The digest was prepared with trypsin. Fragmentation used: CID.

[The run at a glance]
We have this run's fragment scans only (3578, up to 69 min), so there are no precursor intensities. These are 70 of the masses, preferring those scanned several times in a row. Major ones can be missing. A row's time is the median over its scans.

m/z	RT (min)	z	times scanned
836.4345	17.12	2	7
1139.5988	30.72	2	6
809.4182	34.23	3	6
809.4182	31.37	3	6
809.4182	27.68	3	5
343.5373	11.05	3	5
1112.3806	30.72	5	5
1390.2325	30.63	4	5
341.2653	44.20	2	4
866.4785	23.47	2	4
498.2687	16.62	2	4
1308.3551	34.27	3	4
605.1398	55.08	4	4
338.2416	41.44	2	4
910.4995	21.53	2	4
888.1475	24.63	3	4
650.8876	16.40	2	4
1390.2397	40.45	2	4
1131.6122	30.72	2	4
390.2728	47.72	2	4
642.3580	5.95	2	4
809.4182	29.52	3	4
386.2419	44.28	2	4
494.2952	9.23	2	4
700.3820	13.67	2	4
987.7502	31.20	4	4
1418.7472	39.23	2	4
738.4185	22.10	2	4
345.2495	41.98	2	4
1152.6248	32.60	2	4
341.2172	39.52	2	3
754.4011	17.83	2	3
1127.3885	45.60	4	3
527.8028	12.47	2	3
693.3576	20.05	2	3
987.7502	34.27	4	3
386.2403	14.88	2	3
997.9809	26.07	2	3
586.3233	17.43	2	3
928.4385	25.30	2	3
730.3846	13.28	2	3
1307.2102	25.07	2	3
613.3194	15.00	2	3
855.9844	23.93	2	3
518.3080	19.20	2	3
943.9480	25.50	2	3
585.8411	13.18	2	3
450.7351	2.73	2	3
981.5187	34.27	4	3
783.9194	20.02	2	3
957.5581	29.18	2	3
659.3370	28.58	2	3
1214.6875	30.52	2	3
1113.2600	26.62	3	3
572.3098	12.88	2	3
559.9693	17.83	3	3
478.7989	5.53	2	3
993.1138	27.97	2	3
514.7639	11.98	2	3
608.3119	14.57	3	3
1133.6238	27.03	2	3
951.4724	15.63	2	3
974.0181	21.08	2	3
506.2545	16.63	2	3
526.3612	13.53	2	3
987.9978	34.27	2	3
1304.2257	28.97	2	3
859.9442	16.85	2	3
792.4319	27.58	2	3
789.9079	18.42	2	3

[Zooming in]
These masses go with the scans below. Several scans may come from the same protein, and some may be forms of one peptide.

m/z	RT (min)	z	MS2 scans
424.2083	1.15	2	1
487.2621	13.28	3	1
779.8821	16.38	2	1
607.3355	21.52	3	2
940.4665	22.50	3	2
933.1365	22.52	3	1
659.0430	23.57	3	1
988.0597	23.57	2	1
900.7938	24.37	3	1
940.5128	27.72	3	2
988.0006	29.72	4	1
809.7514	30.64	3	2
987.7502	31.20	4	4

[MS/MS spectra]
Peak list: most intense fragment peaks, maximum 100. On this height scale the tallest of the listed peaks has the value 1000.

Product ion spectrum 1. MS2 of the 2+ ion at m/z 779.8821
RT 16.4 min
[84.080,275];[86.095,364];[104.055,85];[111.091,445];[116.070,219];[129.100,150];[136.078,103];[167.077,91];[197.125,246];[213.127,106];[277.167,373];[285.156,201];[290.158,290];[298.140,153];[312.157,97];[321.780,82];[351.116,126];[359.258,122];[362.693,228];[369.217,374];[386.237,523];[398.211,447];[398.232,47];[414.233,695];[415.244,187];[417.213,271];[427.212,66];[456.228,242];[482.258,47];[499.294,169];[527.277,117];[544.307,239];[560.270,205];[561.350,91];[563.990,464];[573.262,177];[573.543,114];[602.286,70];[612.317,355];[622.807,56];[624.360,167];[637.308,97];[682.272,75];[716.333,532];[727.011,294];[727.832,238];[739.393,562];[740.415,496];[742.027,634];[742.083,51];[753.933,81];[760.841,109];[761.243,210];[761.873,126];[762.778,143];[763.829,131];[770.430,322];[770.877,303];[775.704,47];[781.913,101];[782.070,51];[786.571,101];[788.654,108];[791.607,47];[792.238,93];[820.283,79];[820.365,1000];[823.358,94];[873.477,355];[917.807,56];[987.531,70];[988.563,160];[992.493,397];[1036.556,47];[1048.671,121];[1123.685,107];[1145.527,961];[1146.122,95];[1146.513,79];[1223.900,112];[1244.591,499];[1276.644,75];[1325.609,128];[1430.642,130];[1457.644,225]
Potential peptides:
#1 KGEVPIDPPTGMCSK 75%
From: Beta-defensin (DEFB126, F7BFE6), if the peptide is right
Peaks accounted for: 820.365 (y8); 1145.527 (y11); 573.262 (y11(2+)); 1244.591 (y12); 622.807 (y12(2+)); 1430.642 (y14); 414.233 (b4); 624.360 (b6); 739.393 (b7); 1325.609 (b13); 129.100 (y1-18); 298.140 (b3-17); 386.237 (a4); 770.877 (precursor-18(2+)); 84.080 (imm. K-17); 86.095 (imm. L/I); 104.055 (imm. M)

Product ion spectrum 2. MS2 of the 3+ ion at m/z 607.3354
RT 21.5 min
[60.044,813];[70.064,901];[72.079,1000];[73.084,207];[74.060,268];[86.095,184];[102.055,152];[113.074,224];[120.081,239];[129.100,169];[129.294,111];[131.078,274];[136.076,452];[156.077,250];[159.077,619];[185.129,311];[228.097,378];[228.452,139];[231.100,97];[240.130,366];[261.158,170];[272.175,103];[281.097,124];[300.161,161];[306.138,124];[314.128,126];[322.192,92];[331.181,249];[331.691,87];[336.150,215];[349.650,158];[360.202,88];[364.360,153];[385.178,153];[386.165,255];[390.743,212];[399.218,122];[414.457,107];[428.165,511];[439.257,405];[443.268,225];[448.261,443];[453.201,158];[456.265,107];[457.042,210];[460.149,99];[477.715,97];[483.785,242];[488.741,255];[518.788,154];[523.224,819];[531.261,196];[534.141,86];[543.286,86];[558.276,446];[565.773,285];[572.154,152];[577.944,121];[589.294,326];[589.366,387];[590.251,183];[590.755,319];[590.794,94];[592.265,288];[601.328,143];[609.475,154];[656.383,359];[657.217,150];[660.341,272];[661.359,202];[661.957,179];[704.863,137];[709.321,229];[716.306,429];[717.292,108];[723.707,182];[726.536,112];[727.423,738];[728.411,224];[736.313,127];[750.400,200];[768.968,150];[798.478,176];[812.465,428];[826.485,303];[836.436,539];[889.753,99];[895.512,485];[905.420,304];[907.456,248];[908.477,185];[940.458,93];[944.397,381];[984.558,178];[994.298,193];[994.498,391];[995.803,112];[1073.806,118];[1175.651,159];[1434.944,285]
Potential peptides:
#1 RWLLSAVSASGTTETLK 90%
Peaks accounted for: 74.060 (y1(2+)); 836.436 (y8); 907.456 (y9); 994.498 (y10); 456.265 (b3); 656.383 (b5); 727.423 (b6); 826.485 (b7); 984.558 (b9); 488.741 (y10-18(2+)); 895.512 (b8-18); 448.261 (b8-18(2+)); 483.785 (b9-18(2+)); 601.328 (precursor-18(3+)); 60.044 (imm. S); 72.079 (imm. V); 86.095 (imm. L/I); 102.055 (imm. E)

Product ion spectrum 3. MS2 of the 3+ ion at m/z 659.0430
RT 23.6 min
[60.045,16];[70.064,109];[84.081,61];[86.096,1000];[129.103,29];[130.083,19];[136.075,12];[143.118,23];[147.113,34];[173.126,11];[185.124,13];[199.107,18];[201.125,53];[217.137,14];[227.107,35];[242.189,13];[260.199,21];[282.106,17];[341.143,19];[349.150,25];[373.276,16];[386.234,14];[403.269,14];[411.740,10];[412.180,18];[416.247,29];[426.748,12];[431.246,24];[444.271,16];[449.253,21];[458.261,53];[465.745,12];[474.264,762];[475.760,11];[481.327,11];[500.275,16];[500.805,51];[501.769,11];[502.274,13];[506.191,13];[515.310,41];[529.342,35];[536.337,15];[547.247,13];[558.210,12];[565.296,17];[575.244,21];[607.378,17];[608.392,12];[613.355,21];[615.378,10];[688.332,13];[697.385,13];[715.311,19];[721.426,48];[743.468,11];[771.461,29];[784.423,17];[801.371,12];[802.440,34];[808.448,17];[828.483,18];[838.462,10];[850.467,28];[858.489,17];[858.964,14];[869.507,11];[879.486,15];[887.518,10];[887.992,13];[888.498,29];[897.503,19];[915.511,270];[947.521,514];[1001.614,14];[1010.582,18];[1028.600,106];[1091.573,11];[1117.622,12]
Potential peptides:
#1 LSSKLEISGLPENAYLLK 99%
Peaks accounted for: 147.113 (y1); 260.199 (y2); 373.276 (y3); 536.337 (y4); 607.378 (y5); 721.426 (y6); 850.467 (y7); 947.521 (y8); 474.264 (y8(2+)); 1117.622 (y10); 887.992 (y16(2+)); 201.125 (b2); 416.247 (b4); 529.342 (b5); 771.461 (b7); 386.234 (b7(2+)); 858.489 (b8); 915.511 (b9); 458.261 (b9(2+)); 1028.600 (b10); 129.103 (y1-18); 465.745 (y8-17(2+)); 879.486 (y16-17(2+)); 897.503 (b9-18); 449.253 (b9-18(2+)); 1010.582 (b10-18); 173.126 (a2); 743.468 (a7); 887.518 (a9); 341.143 (int PEN); 349.150 (int NAY); 412.180 (int PENA); 575.244 (int PENAY); 688.332 (int PENAYL); 60.045 (imm. S); 70.064 (imm. P); 84.081 (imm. K-17); 86.096 (imm. L/I); 136.075 (imm. Y)

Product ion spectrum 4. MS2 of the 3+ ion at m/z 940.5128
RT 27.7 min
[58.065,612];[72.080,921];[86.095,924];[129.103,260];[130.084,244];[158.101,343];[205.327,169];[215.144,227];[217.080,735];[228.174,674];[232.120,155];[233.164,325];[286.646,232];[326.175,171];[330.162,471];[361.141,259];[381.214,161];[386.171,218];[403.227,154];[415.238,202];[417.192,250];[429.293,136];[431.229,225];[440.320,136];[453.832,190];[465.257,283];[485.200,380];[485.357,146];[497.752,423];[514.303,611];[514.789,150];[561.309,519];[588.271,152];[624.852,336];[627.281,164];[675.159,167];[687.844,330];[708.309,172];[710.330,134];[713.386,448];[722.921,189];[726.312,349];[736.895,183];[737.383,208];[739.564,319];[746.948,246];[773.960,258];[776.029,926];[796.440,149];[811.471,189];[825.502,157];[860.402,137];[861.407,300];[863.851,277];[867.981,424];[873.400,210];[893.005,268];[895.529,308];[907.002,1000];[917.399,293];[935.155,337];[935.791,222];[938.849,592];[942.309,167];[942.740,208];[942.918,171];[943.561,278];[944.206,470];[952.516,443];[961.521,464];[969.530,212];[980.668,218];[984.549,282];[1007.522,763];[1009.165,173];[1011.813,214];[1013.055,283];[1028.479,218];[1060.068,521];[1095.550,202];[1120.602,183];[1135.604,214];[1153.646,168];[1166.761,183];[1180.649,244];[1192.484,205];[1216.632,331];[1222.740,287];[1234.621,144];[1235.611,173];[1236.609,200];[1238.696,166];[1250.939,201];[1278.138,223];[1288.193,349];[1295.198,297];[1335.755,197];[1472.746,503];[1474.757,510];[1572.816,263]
Potential peptides:
#1 MVVALTSPRTCDVVVKLPDMILYQK 35%
Peaks accounted for: 1007.522 (y8); 1120.602 (y9); 624.852 (y10(2+)); 1295.198 (y23(2+)); 514.303 (b5); 1472.746 (b14); 736.895 (b14(2+)); 907.002 (b17(2+)); 1013.055 (b19(2+)); 129.103 (y1-18); 130.084 (y1-17); 1335.755 (y24-18(2+)); 440.320 (int VVKL); 72.080 (imm. V); 86.095 (imm. L/I)

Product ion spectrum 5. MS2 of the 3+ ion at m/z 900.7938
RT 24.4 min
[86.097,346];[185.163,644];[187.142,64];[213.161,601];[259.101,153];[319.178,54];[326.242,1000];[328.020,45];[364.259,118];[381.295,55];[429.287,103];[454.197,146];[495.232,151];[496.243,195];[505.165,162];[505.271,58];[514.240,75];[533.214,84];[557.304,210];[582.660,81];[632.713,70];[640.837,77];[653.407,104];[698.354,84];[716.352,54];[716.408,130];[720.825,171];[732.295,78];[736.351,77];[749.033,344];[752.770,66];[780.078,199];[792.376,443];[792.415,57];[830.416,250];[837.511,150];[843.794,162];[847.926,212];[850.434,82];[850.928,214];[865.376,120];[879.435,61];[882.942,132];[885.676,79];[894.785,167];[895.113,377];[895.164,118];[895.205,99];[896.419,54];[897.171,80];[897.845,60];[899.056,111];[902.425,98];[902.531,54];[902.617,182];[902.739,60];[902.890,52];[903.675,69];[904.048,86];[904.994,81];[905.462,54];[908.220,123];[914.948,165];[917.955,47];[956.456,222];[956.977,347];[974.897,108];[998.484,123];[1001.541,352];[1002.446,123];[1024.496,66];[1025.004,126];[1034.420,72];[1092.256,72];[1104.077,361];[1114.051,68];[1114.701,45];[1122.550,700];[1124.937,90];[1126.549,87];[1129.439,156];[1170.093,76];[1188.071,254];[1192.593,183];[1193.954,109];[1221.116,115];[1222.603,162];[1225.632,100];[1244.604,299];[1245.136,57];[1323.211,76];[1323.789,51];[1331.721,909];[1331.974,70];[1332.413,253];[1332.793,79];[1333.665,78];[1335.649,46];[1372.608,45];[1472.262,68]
Potential peptides:
#1 IVLMPVHTDADIDKIQLEIQAGSR + a calcium ion in place of two protons (+37.947 Da) (site open) 40%
Peaks accounted for: 319.178 (y3); 1001.541 (y9); 698.354 (y12(2+)); 847.926 (y15(2+)); 1024.496 (y18(2+)); 1122.550 (y20(2+)); 1188.071 (y21(2+)); 1244.604 (y22(2+)); 213.161 (b2); 326.242 (b3); 653.407 (b6); 1192.593 (b11); 850.434 (b15(2+)); 896.419 (y16-18(2+)); 1114.051 (y20-17(2+)); 720.825 (b13-18(2+)); 905.462 (b16-18(2+)); 185.163 (a2); 894.785 (precursor-18(3+)); 895.113 (precursor-17(3+)); 86.097 (imm. L/I); 1025.004 (y18(2+) 13C)

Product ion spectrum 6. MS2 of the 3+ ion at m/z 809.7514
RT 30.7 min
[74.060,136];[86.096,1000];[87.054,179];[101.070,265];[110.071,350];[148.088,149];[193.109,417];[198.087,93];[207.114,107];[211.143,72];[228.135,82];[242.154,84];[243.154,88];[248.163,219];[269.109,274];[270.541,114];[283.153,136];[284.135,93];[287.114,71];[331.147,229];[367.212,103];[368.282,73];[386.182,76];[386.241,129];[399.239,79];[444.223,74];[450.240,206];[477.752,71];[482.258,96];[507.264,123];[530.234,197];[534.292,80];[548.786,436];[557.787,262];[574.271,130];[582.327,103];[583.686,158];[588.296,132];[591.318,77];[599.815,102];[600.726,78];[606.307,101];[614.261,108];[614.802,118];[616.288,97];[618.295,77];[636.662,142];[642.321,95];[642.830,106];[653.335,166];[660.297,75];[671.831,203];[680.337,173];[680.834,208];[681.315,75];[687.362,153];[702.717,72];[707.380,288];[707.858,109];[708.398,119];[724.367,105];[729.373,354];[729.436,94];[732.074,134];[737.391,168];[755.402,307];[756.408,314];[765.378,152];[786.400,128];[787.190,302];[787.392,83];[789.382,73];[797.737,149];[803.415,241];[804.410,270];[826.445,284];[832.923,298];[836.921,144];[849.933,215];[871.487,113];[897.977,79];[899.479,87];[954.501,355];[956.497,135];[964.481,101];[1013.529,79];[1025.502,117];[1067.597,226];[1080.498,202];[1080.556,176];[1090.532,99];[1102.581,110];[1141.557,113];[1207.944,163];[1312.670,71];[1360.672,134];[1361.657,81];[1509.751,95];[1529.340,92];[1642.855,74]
Potential peptides:
#1 HMTFVIGINTNMIQAGLEAHTK via the M+1 peak 90%
Peaks accounted for: 74.060 (y1(2+)); 248.163 (y2); 755.402 (y7); 826.445 (y8); 954.501 (y9); 477.752 (y9(2+)); 1067.597 (y10); 534.292 (y10(2+)); 599.815 (y11(2+)); 1312.670 (y12); 269.109 (b2); 616.288 (b5); 729.373 (b6); 786.400 (b7); 899.479 (b8); 450.240 (b8(2+)); 1013.529 (b9); 507.264 (b9(2+)); 557.787 (b10(2+)); 614.802 (b11(2+)); 680.337 (b12(2+)); 367.212 (y3-18); 737.391 (y7-18); 1509.751 (y14-18); 548.786 (b10-18(2+)); 606.307 (b11-17(2+)); 671.831 (b12-17(2+)); 588.296 (a5); 871.487 (a8); 803.415 (precursor-18(3+)); 228.135 (int IN); 444.223 (int MIQA); 86.096 (imm. L/I); 87.054 (imm. N); 101.070 (imm. Q); 110.071 (imm. H); 680.834 (b12(2+) 13C); 756.408 (y7 13C)

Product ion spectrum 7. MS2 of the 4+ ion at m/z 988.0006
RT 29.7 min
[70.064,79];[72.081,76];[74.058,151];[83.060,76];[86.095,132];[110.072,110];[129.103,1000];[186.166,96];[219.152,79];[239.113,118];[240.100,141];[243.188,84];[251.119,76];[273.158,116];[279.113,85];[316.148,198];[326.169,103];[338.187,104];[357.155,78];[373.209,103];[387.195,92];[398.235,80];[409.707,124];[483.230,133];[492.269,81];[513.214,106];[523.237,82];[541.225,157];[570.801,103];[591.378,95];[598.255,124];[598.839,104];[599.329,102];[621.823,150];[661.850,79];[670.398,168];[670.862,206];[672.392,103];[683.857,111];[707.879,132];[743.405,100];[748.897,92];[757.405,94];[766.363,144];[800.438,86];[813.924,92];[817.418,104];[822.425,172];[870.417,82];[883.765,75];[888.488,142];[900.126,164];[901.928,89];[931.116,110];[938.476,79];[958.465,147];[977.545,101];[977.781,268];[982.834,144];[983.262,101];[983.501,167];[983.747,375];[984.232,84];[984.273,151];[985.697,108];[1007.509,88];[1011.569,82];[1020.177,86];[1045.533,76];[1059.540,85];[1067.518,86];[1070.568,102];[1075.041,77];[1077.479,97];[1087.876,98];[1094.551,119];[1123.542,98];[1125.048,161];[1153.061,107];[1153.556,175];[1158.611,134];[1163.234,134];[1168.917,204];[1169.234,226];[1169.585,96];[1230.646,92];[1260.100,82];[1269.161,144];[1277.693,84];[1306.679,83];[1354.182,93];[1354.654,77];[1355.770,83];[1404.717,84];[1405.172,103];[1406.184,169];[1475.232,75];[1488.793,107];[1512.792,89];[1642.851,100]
Potential peptides:
#1 SDLKPSLYVHTVATMGVN[+0.9840]TEYFQHAVEIQGEVQTR 40%
#2 SDLKPSLYVHTVATMGVNTEYFQ[+0.9840]HAVEIQGEVQTR 25%
#3 SDLKPSLYVHTVATMGVNTEYFQHAVEIQGEVQTR via the M+1 peak 20%
Peaks accounted for (best match): 817.418 (y7); 1059.540 (y9); 1158.611 (y10); 683.857 (y12(2+)); 1125.048 (y19(2+)); 1153.556 (y20(2+)); 870.417 (y23(3+)); 1354.654 (y24(2+)); 1405.172 (y25(2+)); 1169.234 (y31(3+)); 316.148 (b3); 570.801 (b10(2+)); 670.862 (b12(2+)); 1512.792 (b14); 822.425 (b15(2+)); 931.116 (b25(3+)); 387.195 (y3-17); 958.465 (y16-18(2+)); 661.850 (b12-18(2+)); 813.924 (b15-17(2+)); 983.501 (precursor-18(4+)); 983.747 (precursor-17(4+)); 373.209 (int TVAT); 541.225 (int TEYF); 70.064 (imm. P); 72.081 (imm. V); 86.095 (imm. L/I); 110.072 (imm. H)

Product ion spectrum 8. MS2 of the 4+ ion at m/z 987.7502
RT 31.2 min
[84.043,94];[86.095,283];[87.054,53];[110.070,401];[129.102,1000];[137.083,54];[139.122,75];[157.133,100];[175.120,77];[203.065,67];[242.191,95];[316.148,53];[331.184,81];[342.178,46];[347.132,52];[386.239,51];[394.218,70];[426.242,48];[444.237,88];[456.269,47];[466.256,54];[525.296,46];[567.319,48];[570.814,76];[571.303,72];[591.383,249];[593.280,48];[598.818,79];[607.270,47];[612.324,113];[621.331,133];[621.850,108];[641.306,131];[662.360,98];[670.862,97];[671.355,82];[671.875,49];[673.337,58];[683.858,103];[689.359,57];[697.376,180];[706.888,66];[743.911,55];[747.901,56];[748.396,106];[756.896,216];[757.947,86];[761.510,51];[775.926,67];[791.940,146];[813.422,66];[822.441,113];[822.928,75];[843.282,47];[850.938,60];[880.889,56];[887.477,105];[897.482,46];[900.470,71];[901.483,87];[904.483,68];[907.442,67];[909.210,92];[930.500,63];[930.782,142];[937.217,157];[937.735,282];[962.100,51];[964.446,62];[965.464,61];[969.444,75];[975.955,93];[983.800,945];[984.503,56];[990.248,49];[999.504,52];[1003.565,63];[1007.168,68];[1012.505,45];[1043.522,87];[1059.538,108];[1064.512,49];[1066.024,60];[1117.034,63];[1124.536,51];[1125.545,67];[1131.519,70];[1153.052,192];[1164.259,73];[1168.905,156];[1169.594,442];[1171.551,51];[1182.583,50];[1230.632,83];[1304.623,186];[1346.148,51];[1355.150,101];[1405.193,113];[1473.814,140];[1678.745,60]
Potential peptides:
#1 SDLKPSLYVHTVATMGVNTEYFQHAVEIQGEVQTR 99%
Peaks accounted for: 175.120 (y1); 689.359 (y6); 930.500 (y8); 1059.538 (y9); 683.858 (y12(2+)); 747.901 (y13(2+)); 1124.536 (y19(2+)); 1153.052 (y20(2+)); 1304.623 (y23(2+)); 1168.905 (y31(3+)); 203.065 (b2); 316.148 (b3); 444.237 (b4); 904.483 (b8); 1003.565 (b9); 570.814 (b10(2+)); 621.331 (b11(2+)); 670.862 (b12(2+)); 756.896 (b14(2+)); 822.441 (b15(2+)); 850.938 (b16(2+)); 900.470 (b17(2+)); 930.782 (b25(3+)); 671.355 (y6-18); 571.303 (y10-17(2+)); 1066.024 (y18-18(2+)); 426.242 (b4-18); 612.324 (b11-18(2+)); 662.360 (b12-17(2+)); 697.376 (b13-18(2+)); 748.396 (b14-17(2+)); 813.422 (b15-18(2+)); 999.504 (b19-17(2+)); 84.043 (imm. E-18); 86.095 (imm. L/I); 110.070 (imm. H)

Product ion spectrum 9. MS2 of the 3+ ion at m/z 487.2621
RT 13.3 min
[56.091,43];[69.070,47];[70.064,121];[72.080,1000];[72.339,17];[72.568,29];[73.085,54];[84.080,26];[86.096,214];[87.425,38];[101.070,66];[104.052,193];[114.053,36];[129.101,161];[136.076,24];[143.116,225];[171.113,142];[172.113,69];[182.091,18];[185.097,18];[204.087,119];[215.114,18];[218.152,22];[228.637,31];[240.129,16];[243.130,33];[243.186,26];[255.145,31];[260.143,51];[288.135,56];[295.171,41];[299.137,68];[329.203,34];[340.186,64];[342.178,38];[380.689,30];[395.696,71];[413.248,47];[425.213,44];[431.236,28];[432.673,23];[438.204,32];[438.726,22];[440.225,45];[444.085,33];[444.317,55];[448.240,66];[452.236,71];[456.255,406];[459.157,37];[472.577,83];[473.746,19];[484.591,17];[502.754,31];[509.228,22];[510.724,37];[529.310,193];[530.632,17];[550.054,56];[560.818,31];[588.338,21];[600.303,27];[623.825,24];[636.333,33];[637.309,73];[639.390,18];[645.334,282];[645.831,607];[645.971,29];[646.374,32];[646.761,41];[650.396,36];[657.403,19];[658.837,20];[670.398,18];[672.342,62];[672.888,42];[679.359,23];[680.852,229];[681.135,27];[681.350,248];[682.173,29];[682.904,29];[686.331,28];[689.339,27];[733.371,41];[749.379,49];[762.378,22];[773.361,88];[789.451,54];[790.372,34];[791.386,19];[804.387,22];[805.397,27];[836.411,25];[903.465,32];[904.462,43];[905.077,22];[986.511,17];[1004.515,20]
Potential peptides: no peptide assigned

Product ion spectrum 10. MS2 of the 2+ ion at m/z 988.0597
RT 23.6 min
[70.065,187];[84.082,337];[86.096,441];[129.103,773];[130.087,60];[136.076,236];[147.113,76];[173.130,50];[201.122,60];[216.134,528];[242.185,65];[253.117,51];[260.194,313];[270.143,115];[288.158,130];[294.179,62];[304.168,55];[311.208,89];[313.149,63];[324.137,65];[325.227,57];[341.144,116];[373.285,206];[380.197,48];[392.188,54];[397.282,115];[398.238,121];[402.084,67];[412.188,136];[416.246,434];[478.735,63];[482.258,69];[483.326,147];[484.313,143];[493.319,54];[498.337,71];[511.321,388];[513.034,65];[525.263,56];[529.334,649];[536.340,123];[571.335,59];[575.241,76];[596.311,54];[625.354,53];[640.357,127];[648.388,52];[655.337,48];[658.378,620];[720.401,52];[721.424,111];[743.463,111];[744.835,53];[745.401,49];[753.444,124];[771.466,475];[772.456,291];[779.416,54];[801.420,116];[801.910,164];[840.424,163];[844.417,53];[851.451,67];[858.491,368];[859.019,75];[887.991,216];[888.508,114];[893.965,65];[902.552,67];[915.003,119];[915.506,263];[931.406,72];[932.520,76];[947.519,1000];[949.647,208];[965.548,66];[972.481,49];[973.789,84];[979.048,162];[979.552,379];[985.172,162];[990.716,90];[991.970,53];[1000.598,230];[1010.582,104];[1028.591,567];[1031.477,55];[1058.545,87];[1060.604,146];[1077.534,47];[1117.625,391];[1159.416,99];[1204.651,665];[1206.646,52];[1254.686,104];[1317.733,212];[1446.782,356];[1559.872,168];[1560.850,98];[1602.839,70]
Same neutral mass as scan 3, in a different charge state and at about the same time. The peaks in common include scan 3's y1, y2, y3, y4, y6, y8, y10 and y16(2+).
Potential peptides:
#1 LSSKLEISGLPENAYLLK 99%
Peaks accounted for: 147.113 (y1); 260.194 (y2); 373.285 (y3); 536.340 (y4); 721.424 (y6); 947.519 (y8); 1060.604 (y9); 1117.625 (y10); 1204.651 (y11); 1317.733 (y12); 1446.782 (y13); 1559.872 (y14); 887.991 (y16(2+)); 201.122 (b2); 288.158 (b3); 416.246 (b4); 529.334 (b5); 658.378 (b6); 771.466 (b7); 858.491 (b8); 915.506 (b9); 1028.591 (b10); 1254.686 (b12); 720.401 (b14(2+)); 1602.839 (b15); 801.910 (b15(2+)); 915.003 (b17(2+)); 129.103 (y1-18); 130.087 (y1-17); 242.185 (y2-18); 270.143 (b3-18); 398.238 (b4-18); 511.321 (b5-18); 640.357 (b6-18); 753.444 (b7-18); 1010.582 (b10-18); 173.130 (a2); 743.463 (a7); 1000.598 (a10); 979.048 (precursor-18(2+)); 979.552 (precursor-17(2+)); 216.134 (int SK); 341.144 (int PEN); 484.313 (int KLEI); 70.065 (imm. P); 84.082 (imm. K-17); 86.096 (imm. L/I); 136.076 (imm. Y)

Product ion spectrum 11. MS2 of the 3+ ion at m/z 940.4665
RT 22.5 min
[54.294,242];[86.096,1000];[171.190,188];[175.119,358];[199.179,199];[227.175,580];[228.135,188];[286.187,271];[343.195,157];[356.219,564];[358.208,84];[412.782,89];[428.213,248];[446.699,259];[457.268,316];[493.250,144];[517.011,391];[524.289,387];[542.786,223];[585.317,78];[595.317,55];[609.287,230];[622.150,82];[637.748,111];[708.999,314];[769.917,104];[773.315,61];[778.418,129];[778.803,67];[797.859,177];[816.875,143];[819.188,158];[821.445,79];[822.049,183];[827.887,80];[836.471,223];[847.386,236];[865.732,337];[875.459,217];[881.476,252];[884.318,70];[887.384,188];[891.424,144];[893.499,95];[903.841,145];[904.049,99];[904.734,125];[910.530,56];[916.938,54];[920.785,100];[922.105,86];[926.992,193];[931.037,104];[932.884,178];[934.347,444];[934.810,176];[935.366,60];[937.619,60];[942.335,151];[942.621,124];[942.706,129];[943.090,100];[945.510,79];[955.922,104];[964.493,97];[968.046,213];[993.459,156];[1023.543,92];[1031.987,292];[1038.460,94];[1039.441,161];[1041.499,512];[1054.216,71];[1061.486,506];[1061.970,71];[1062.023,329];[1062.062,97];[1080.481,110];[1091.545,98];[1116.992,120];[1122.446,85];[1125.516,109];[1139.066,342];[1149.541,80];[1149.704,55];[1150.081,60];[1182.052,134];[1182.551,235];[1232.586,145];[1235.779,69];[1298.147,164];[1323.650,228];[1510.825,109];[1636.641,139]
Potential peptides:
#1 IIETLQHIVLNNQQDFHDDVSYR, carrying a sodium ion in place of a proton (+21.982 Da) at an undetermined site 40%
Peaks accounted for: 175.119 (y1); 524.289 (y4); 1038.460 (y8); 773.315 (y12(2+)); 1061.486 (y17(2+)); 1125.516 (y18(2+)); 1182.052 (y19(2+)); 1232.586 (y20(2+)); 227.175 (b2); 356.219 (b3); 457.268 (b4); 1116.992 (y18-17(2+)); 199.179 (a2); 343.195 (int TLQ); 86.096 (imm. L/I); 1182.551 (y19(2+) 13C)

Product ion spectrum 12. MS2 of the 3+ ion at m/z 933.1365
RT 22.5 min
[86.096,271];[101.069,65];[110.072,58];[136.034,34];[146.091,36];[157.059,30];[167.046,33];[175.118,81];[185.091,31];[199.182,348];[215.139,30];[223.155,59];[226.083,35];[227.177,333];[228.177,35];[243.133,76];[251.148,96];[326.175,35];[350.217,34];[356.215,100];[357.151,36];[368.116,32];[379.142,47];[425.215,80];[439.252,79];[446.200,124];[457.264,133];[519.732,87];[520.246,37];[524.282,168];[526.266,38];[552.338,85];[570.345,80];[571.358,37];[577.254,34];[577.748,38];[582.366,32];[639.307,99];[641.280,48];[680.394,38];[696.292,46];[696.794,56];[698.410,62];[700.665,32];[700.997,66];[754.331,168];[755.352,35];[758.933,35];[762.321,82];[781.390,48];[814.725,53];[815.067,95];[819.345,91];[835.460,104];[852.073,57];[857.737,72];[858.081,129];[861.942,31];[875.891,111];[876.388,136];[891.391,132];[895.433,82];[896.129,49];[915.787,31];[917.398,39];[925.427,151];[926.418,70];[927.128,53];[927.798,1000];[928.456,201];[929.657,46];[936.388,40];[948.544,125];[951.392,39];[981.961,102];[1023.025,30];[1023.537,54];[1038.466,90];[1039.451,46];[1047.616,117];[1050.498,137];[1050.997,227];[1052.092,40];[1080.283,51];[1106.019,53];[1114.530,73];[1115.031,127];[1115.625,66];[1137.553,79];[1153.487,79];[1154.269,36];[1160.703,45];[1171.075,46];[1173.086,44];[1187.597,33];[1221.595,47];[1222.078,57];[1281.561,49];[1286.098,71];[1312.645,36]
Potential peptides:
#1 IIETLQHIVLNNQQDFHDDVSYR 99%
Peaks accounted for: 175.118 (y1); 425.215 (y3); 524.282 (y4); 639.307 (y5); 754.331 (y6); 891.391 (y7); 446.200 (y7(2+)); 1038.466 (y8); 519.732 (y8(2+)); 1153.487 (y9); 577.254 (y9(2+)); 1281.561 (y10); 641.280 (y10(2+)); 762.321 (y12(2+)); 819.345 (y13(2+)); 875.891 (y14(2+)); 925.427 (y15(2+)); 981.961 (y16(2+)); 1050.498 (y17(2+)); 1114.530 (y18(2+)); 1171.075 (y19(2+)); 1221.595 (y20(2+)); 814.725 (y20(3+)); 1286.098 (y21(2+)); 857.737 (y21(3+)); 895.433 (y22(3+)); 227.177 (b2); 356.215 (b3); 457.264 (b4); 570.345 (b5); 698.410 (b6); 835.460 (b7); 948.544 (b8); 1047.616 (b9); 1160.703 (b10); 758.933 (b13(2+)); 1137.553 (b19(2+)); 696.292 (y11-18(2+)); 696.794 (y11-17(2+)); 1106.019 (y18-17(2+)); 439.252 (b4-18); 552.338 (b5-18); 680.394 (b6-18); 1222.078 (b21-17(2+)); 199.182 (a2); 927.128 (precursor-18(3+)); 215.139 (int TL); 223.155 (int HI-28); 243.133 (int IE); 251.148 (int HI); 350.217 (int HIV); 357.151 (int NNQ); 368.116 (int HDD); 86.096 (imm. L/I); 110.072 (imm. H); 815.067 (y20(3+) 13C); 876.388 (y14(2+) 13C); 1050.997 (y17(2+) 13C); 1115.031 (y18(2+) 13C)

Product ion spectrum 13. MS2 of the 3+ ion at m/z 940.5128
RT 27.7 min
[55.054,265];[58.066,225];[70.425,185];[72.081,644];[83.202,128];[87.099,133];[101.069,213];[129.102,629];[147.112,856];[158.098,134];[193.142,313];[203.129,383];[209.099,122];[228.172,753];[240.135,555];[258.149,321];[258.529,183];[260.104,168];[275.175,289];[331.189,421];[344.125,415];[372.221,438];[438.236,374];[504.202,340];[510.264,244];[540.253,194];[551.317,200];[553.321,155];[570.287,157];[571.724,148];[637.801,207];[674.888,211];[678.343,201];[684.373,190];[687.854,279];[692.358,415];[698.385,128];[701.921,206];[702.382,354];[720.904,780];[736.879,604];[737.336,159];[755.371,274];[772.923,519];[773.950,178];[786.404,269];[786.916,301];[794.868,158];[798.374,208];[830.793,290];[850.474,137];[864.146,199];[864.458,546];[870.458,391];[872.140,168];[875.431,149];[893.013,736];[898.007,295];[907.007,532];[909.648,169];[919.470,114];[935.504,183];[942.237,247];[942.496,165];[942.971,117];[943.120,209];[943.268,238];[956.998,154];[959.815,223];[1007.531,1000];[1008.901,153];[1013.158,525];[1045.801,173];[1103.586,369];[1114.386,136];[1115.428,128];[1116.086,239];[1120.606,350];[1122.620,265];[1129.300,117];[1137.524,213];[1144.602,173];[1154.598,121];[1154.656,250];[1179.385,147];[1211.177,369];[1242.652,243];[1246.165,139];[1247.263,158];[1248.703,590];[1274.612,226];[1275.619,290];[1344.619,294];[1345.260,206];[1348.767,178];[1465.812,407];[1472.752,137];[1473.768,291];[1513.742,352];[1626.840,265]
Potential peptides:
#1 MVVALTSPRTCDVVVKLPDMILYQK 90%
Peaks accounted for: 147.112 (y1); 275.175 (y2); 438.236 (y3); 551.317 (y4); 1007.531 (y8); 1120.606 (y9); 1248.703 (y10); 702.382 (b7); 1274.612 (b12); 1472.752 (b14); 736.879 (b14(2+)); 786.404 (b15(2+)); 850.474 (b16(2+)); 907.007 (b17(2+)); 129.102 (y1-18); 258.149 (y2-17); 1103.586 (y9-17); 1144.602 (y20-18(2+)); 684.373 (b7-18); 678.343 (b13-18(2+)); 898.007 (b17-18(2+)); 344.125 (int PDM); 72.081 (imm. V); 1275.619 (b12 13C)

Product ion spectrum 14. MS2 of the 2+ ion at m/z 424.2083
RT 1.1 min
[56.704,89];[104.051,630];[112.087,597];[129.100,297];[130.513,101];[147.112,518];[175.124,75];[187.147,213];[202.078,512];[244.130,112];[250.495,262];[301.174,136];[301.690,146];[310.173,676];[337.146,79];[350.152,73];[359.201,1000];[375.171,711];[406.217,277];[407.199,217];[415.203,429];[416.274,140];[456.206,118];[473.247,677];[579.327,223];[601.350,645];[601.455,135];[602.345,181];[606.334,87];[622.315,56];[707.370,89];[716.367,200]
Potential peptides:
#1 MDKNPSR 98%
Peaks accounted for: 359.201 (y3); 473.247 (y4); 601.350 (y5); 301.174 (y5(2+)); 716.367 (y6); 375.171 (b3); 337.146 (b6(2+)); 415.203 (precursor-18(2+)); 244.130 (int DK); 104.051 (imm. M); 112.087 (imm. R-17)

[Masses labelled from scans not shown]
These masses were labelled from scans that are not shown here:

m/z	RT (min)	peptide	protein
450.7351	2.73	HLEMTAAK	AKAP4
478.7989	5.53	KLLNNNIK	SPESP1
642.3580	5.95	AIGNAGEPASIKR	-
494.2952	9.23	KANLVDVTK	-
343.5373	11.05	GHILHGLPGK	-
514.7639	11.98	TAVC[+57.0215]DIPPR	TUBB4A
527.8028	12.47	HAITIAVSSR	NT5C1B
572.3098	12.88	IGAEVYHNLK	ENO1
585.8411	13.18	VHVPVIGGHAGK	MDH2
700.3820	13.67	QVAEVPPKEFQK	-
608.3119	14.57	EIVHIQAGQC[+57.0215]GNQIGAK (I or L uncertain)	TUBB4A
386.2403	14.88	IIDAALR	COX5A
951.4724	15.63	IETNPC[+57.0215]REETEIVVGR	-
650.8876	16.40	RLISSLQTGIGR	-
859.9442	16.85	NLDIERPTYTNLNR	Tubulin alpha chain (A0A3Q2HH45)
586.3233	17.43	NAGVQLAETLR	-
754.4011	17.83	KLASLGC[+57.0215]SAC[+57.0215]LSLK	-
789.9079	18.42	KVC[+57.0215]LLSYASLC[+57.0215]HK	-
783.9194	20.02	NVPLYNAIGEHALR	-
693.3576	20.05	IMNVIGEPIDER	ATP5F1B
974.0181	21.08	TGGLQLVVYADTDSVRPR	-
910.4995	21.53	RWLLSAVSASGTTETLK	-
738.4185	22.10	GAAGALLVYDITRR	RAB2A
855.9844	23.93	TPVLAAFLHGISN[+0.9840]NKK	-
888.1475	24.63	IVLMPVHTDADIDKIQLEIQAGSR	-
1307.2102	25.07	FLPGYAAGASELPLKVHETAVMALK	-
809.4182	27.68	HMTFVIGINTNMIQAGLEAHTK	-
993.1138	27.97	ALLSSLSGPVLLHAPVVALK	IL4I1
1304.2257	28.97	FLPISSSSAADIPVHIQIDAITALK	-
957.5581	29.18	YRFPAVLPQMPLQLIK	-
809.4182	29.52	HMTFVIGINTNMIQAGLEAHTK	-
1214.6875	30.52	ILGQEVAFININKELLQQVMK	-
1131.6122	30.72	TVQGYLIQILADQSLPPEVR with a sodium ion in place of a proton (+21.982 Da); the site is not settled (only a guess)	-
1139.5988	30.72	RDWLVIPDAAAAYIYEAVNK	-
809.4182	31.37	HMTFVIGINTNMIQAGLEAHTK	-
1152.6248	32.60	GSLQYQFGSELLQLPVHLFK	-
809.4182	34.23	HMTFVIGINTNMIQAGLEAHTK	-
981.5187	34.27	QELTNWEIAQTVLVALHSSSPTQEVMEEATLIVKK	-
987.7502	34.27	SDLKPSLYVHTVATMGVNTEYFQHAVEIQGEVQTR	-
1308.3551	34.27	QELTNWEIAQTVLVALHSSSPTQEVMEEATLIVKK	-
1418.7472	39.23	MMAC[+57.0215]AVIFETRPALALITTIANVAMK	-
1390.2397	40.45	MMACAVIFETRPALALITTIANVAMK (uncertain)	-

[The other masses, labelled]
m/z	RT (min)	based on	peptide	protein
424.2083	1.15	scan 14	MDKNPSR	-
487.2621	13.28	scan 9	unknown	-
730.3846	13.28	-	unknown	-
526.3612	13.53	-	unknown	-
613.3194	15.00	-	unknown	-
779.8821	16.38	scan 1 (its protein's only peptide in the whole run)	KGEVPIDPPTGMCSK (uncertain)	DEFB126, if the peptide is right (rests on one peptide)
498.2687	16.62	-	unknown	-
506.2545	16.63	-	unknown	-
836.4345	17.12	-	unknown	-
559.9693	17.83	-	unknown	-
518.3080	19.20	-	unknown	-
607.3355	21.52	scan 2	RWLLSAVSASGTTETLK	-
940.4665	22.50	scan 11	IIETLQHIVLNNQQDFHDDVSYR plus a sodium ion in place of a proton (+21.982 Da), site not determined (only a guess)	-
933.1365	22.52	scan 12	IIETLQHIVLNNQQDFHDDVSYR	-
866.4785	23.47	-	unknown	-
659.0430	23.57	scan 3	LSSKLEISGLPENAYLLK	-
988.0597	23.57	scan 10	LSSKLEISGLPENAYLLK	-
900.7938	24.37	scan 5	IVLMPVHTDADIDKIQLEIQAGSR + a calcium ion in place of two protons (+37.947 Da) (site open) (only a guess)	-
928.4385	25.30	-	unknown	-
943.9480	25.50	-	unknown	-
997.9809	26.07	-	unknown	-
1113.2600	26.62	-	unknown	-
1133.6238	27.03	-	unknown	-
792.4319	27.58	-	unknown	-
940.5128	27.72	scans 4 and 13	MVVALTSPRTCDVVVKLPDMILYQK	-
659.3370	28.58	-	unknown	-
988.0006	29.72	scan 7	SDLKPSLYVHTVATMGVN[+0.9840]TEYFQHAVEIQGEVQTR (modification uncertain)	-
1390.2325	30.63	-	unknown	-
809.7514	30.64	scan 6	HMTFVIGINTNMIQAGLEAHTK via the M+1 peak	-
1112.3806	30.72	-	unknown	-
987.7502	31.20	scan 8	SDLKPSLYVHTVATMGVNTEYFQHAVEIQGEVQTR	-
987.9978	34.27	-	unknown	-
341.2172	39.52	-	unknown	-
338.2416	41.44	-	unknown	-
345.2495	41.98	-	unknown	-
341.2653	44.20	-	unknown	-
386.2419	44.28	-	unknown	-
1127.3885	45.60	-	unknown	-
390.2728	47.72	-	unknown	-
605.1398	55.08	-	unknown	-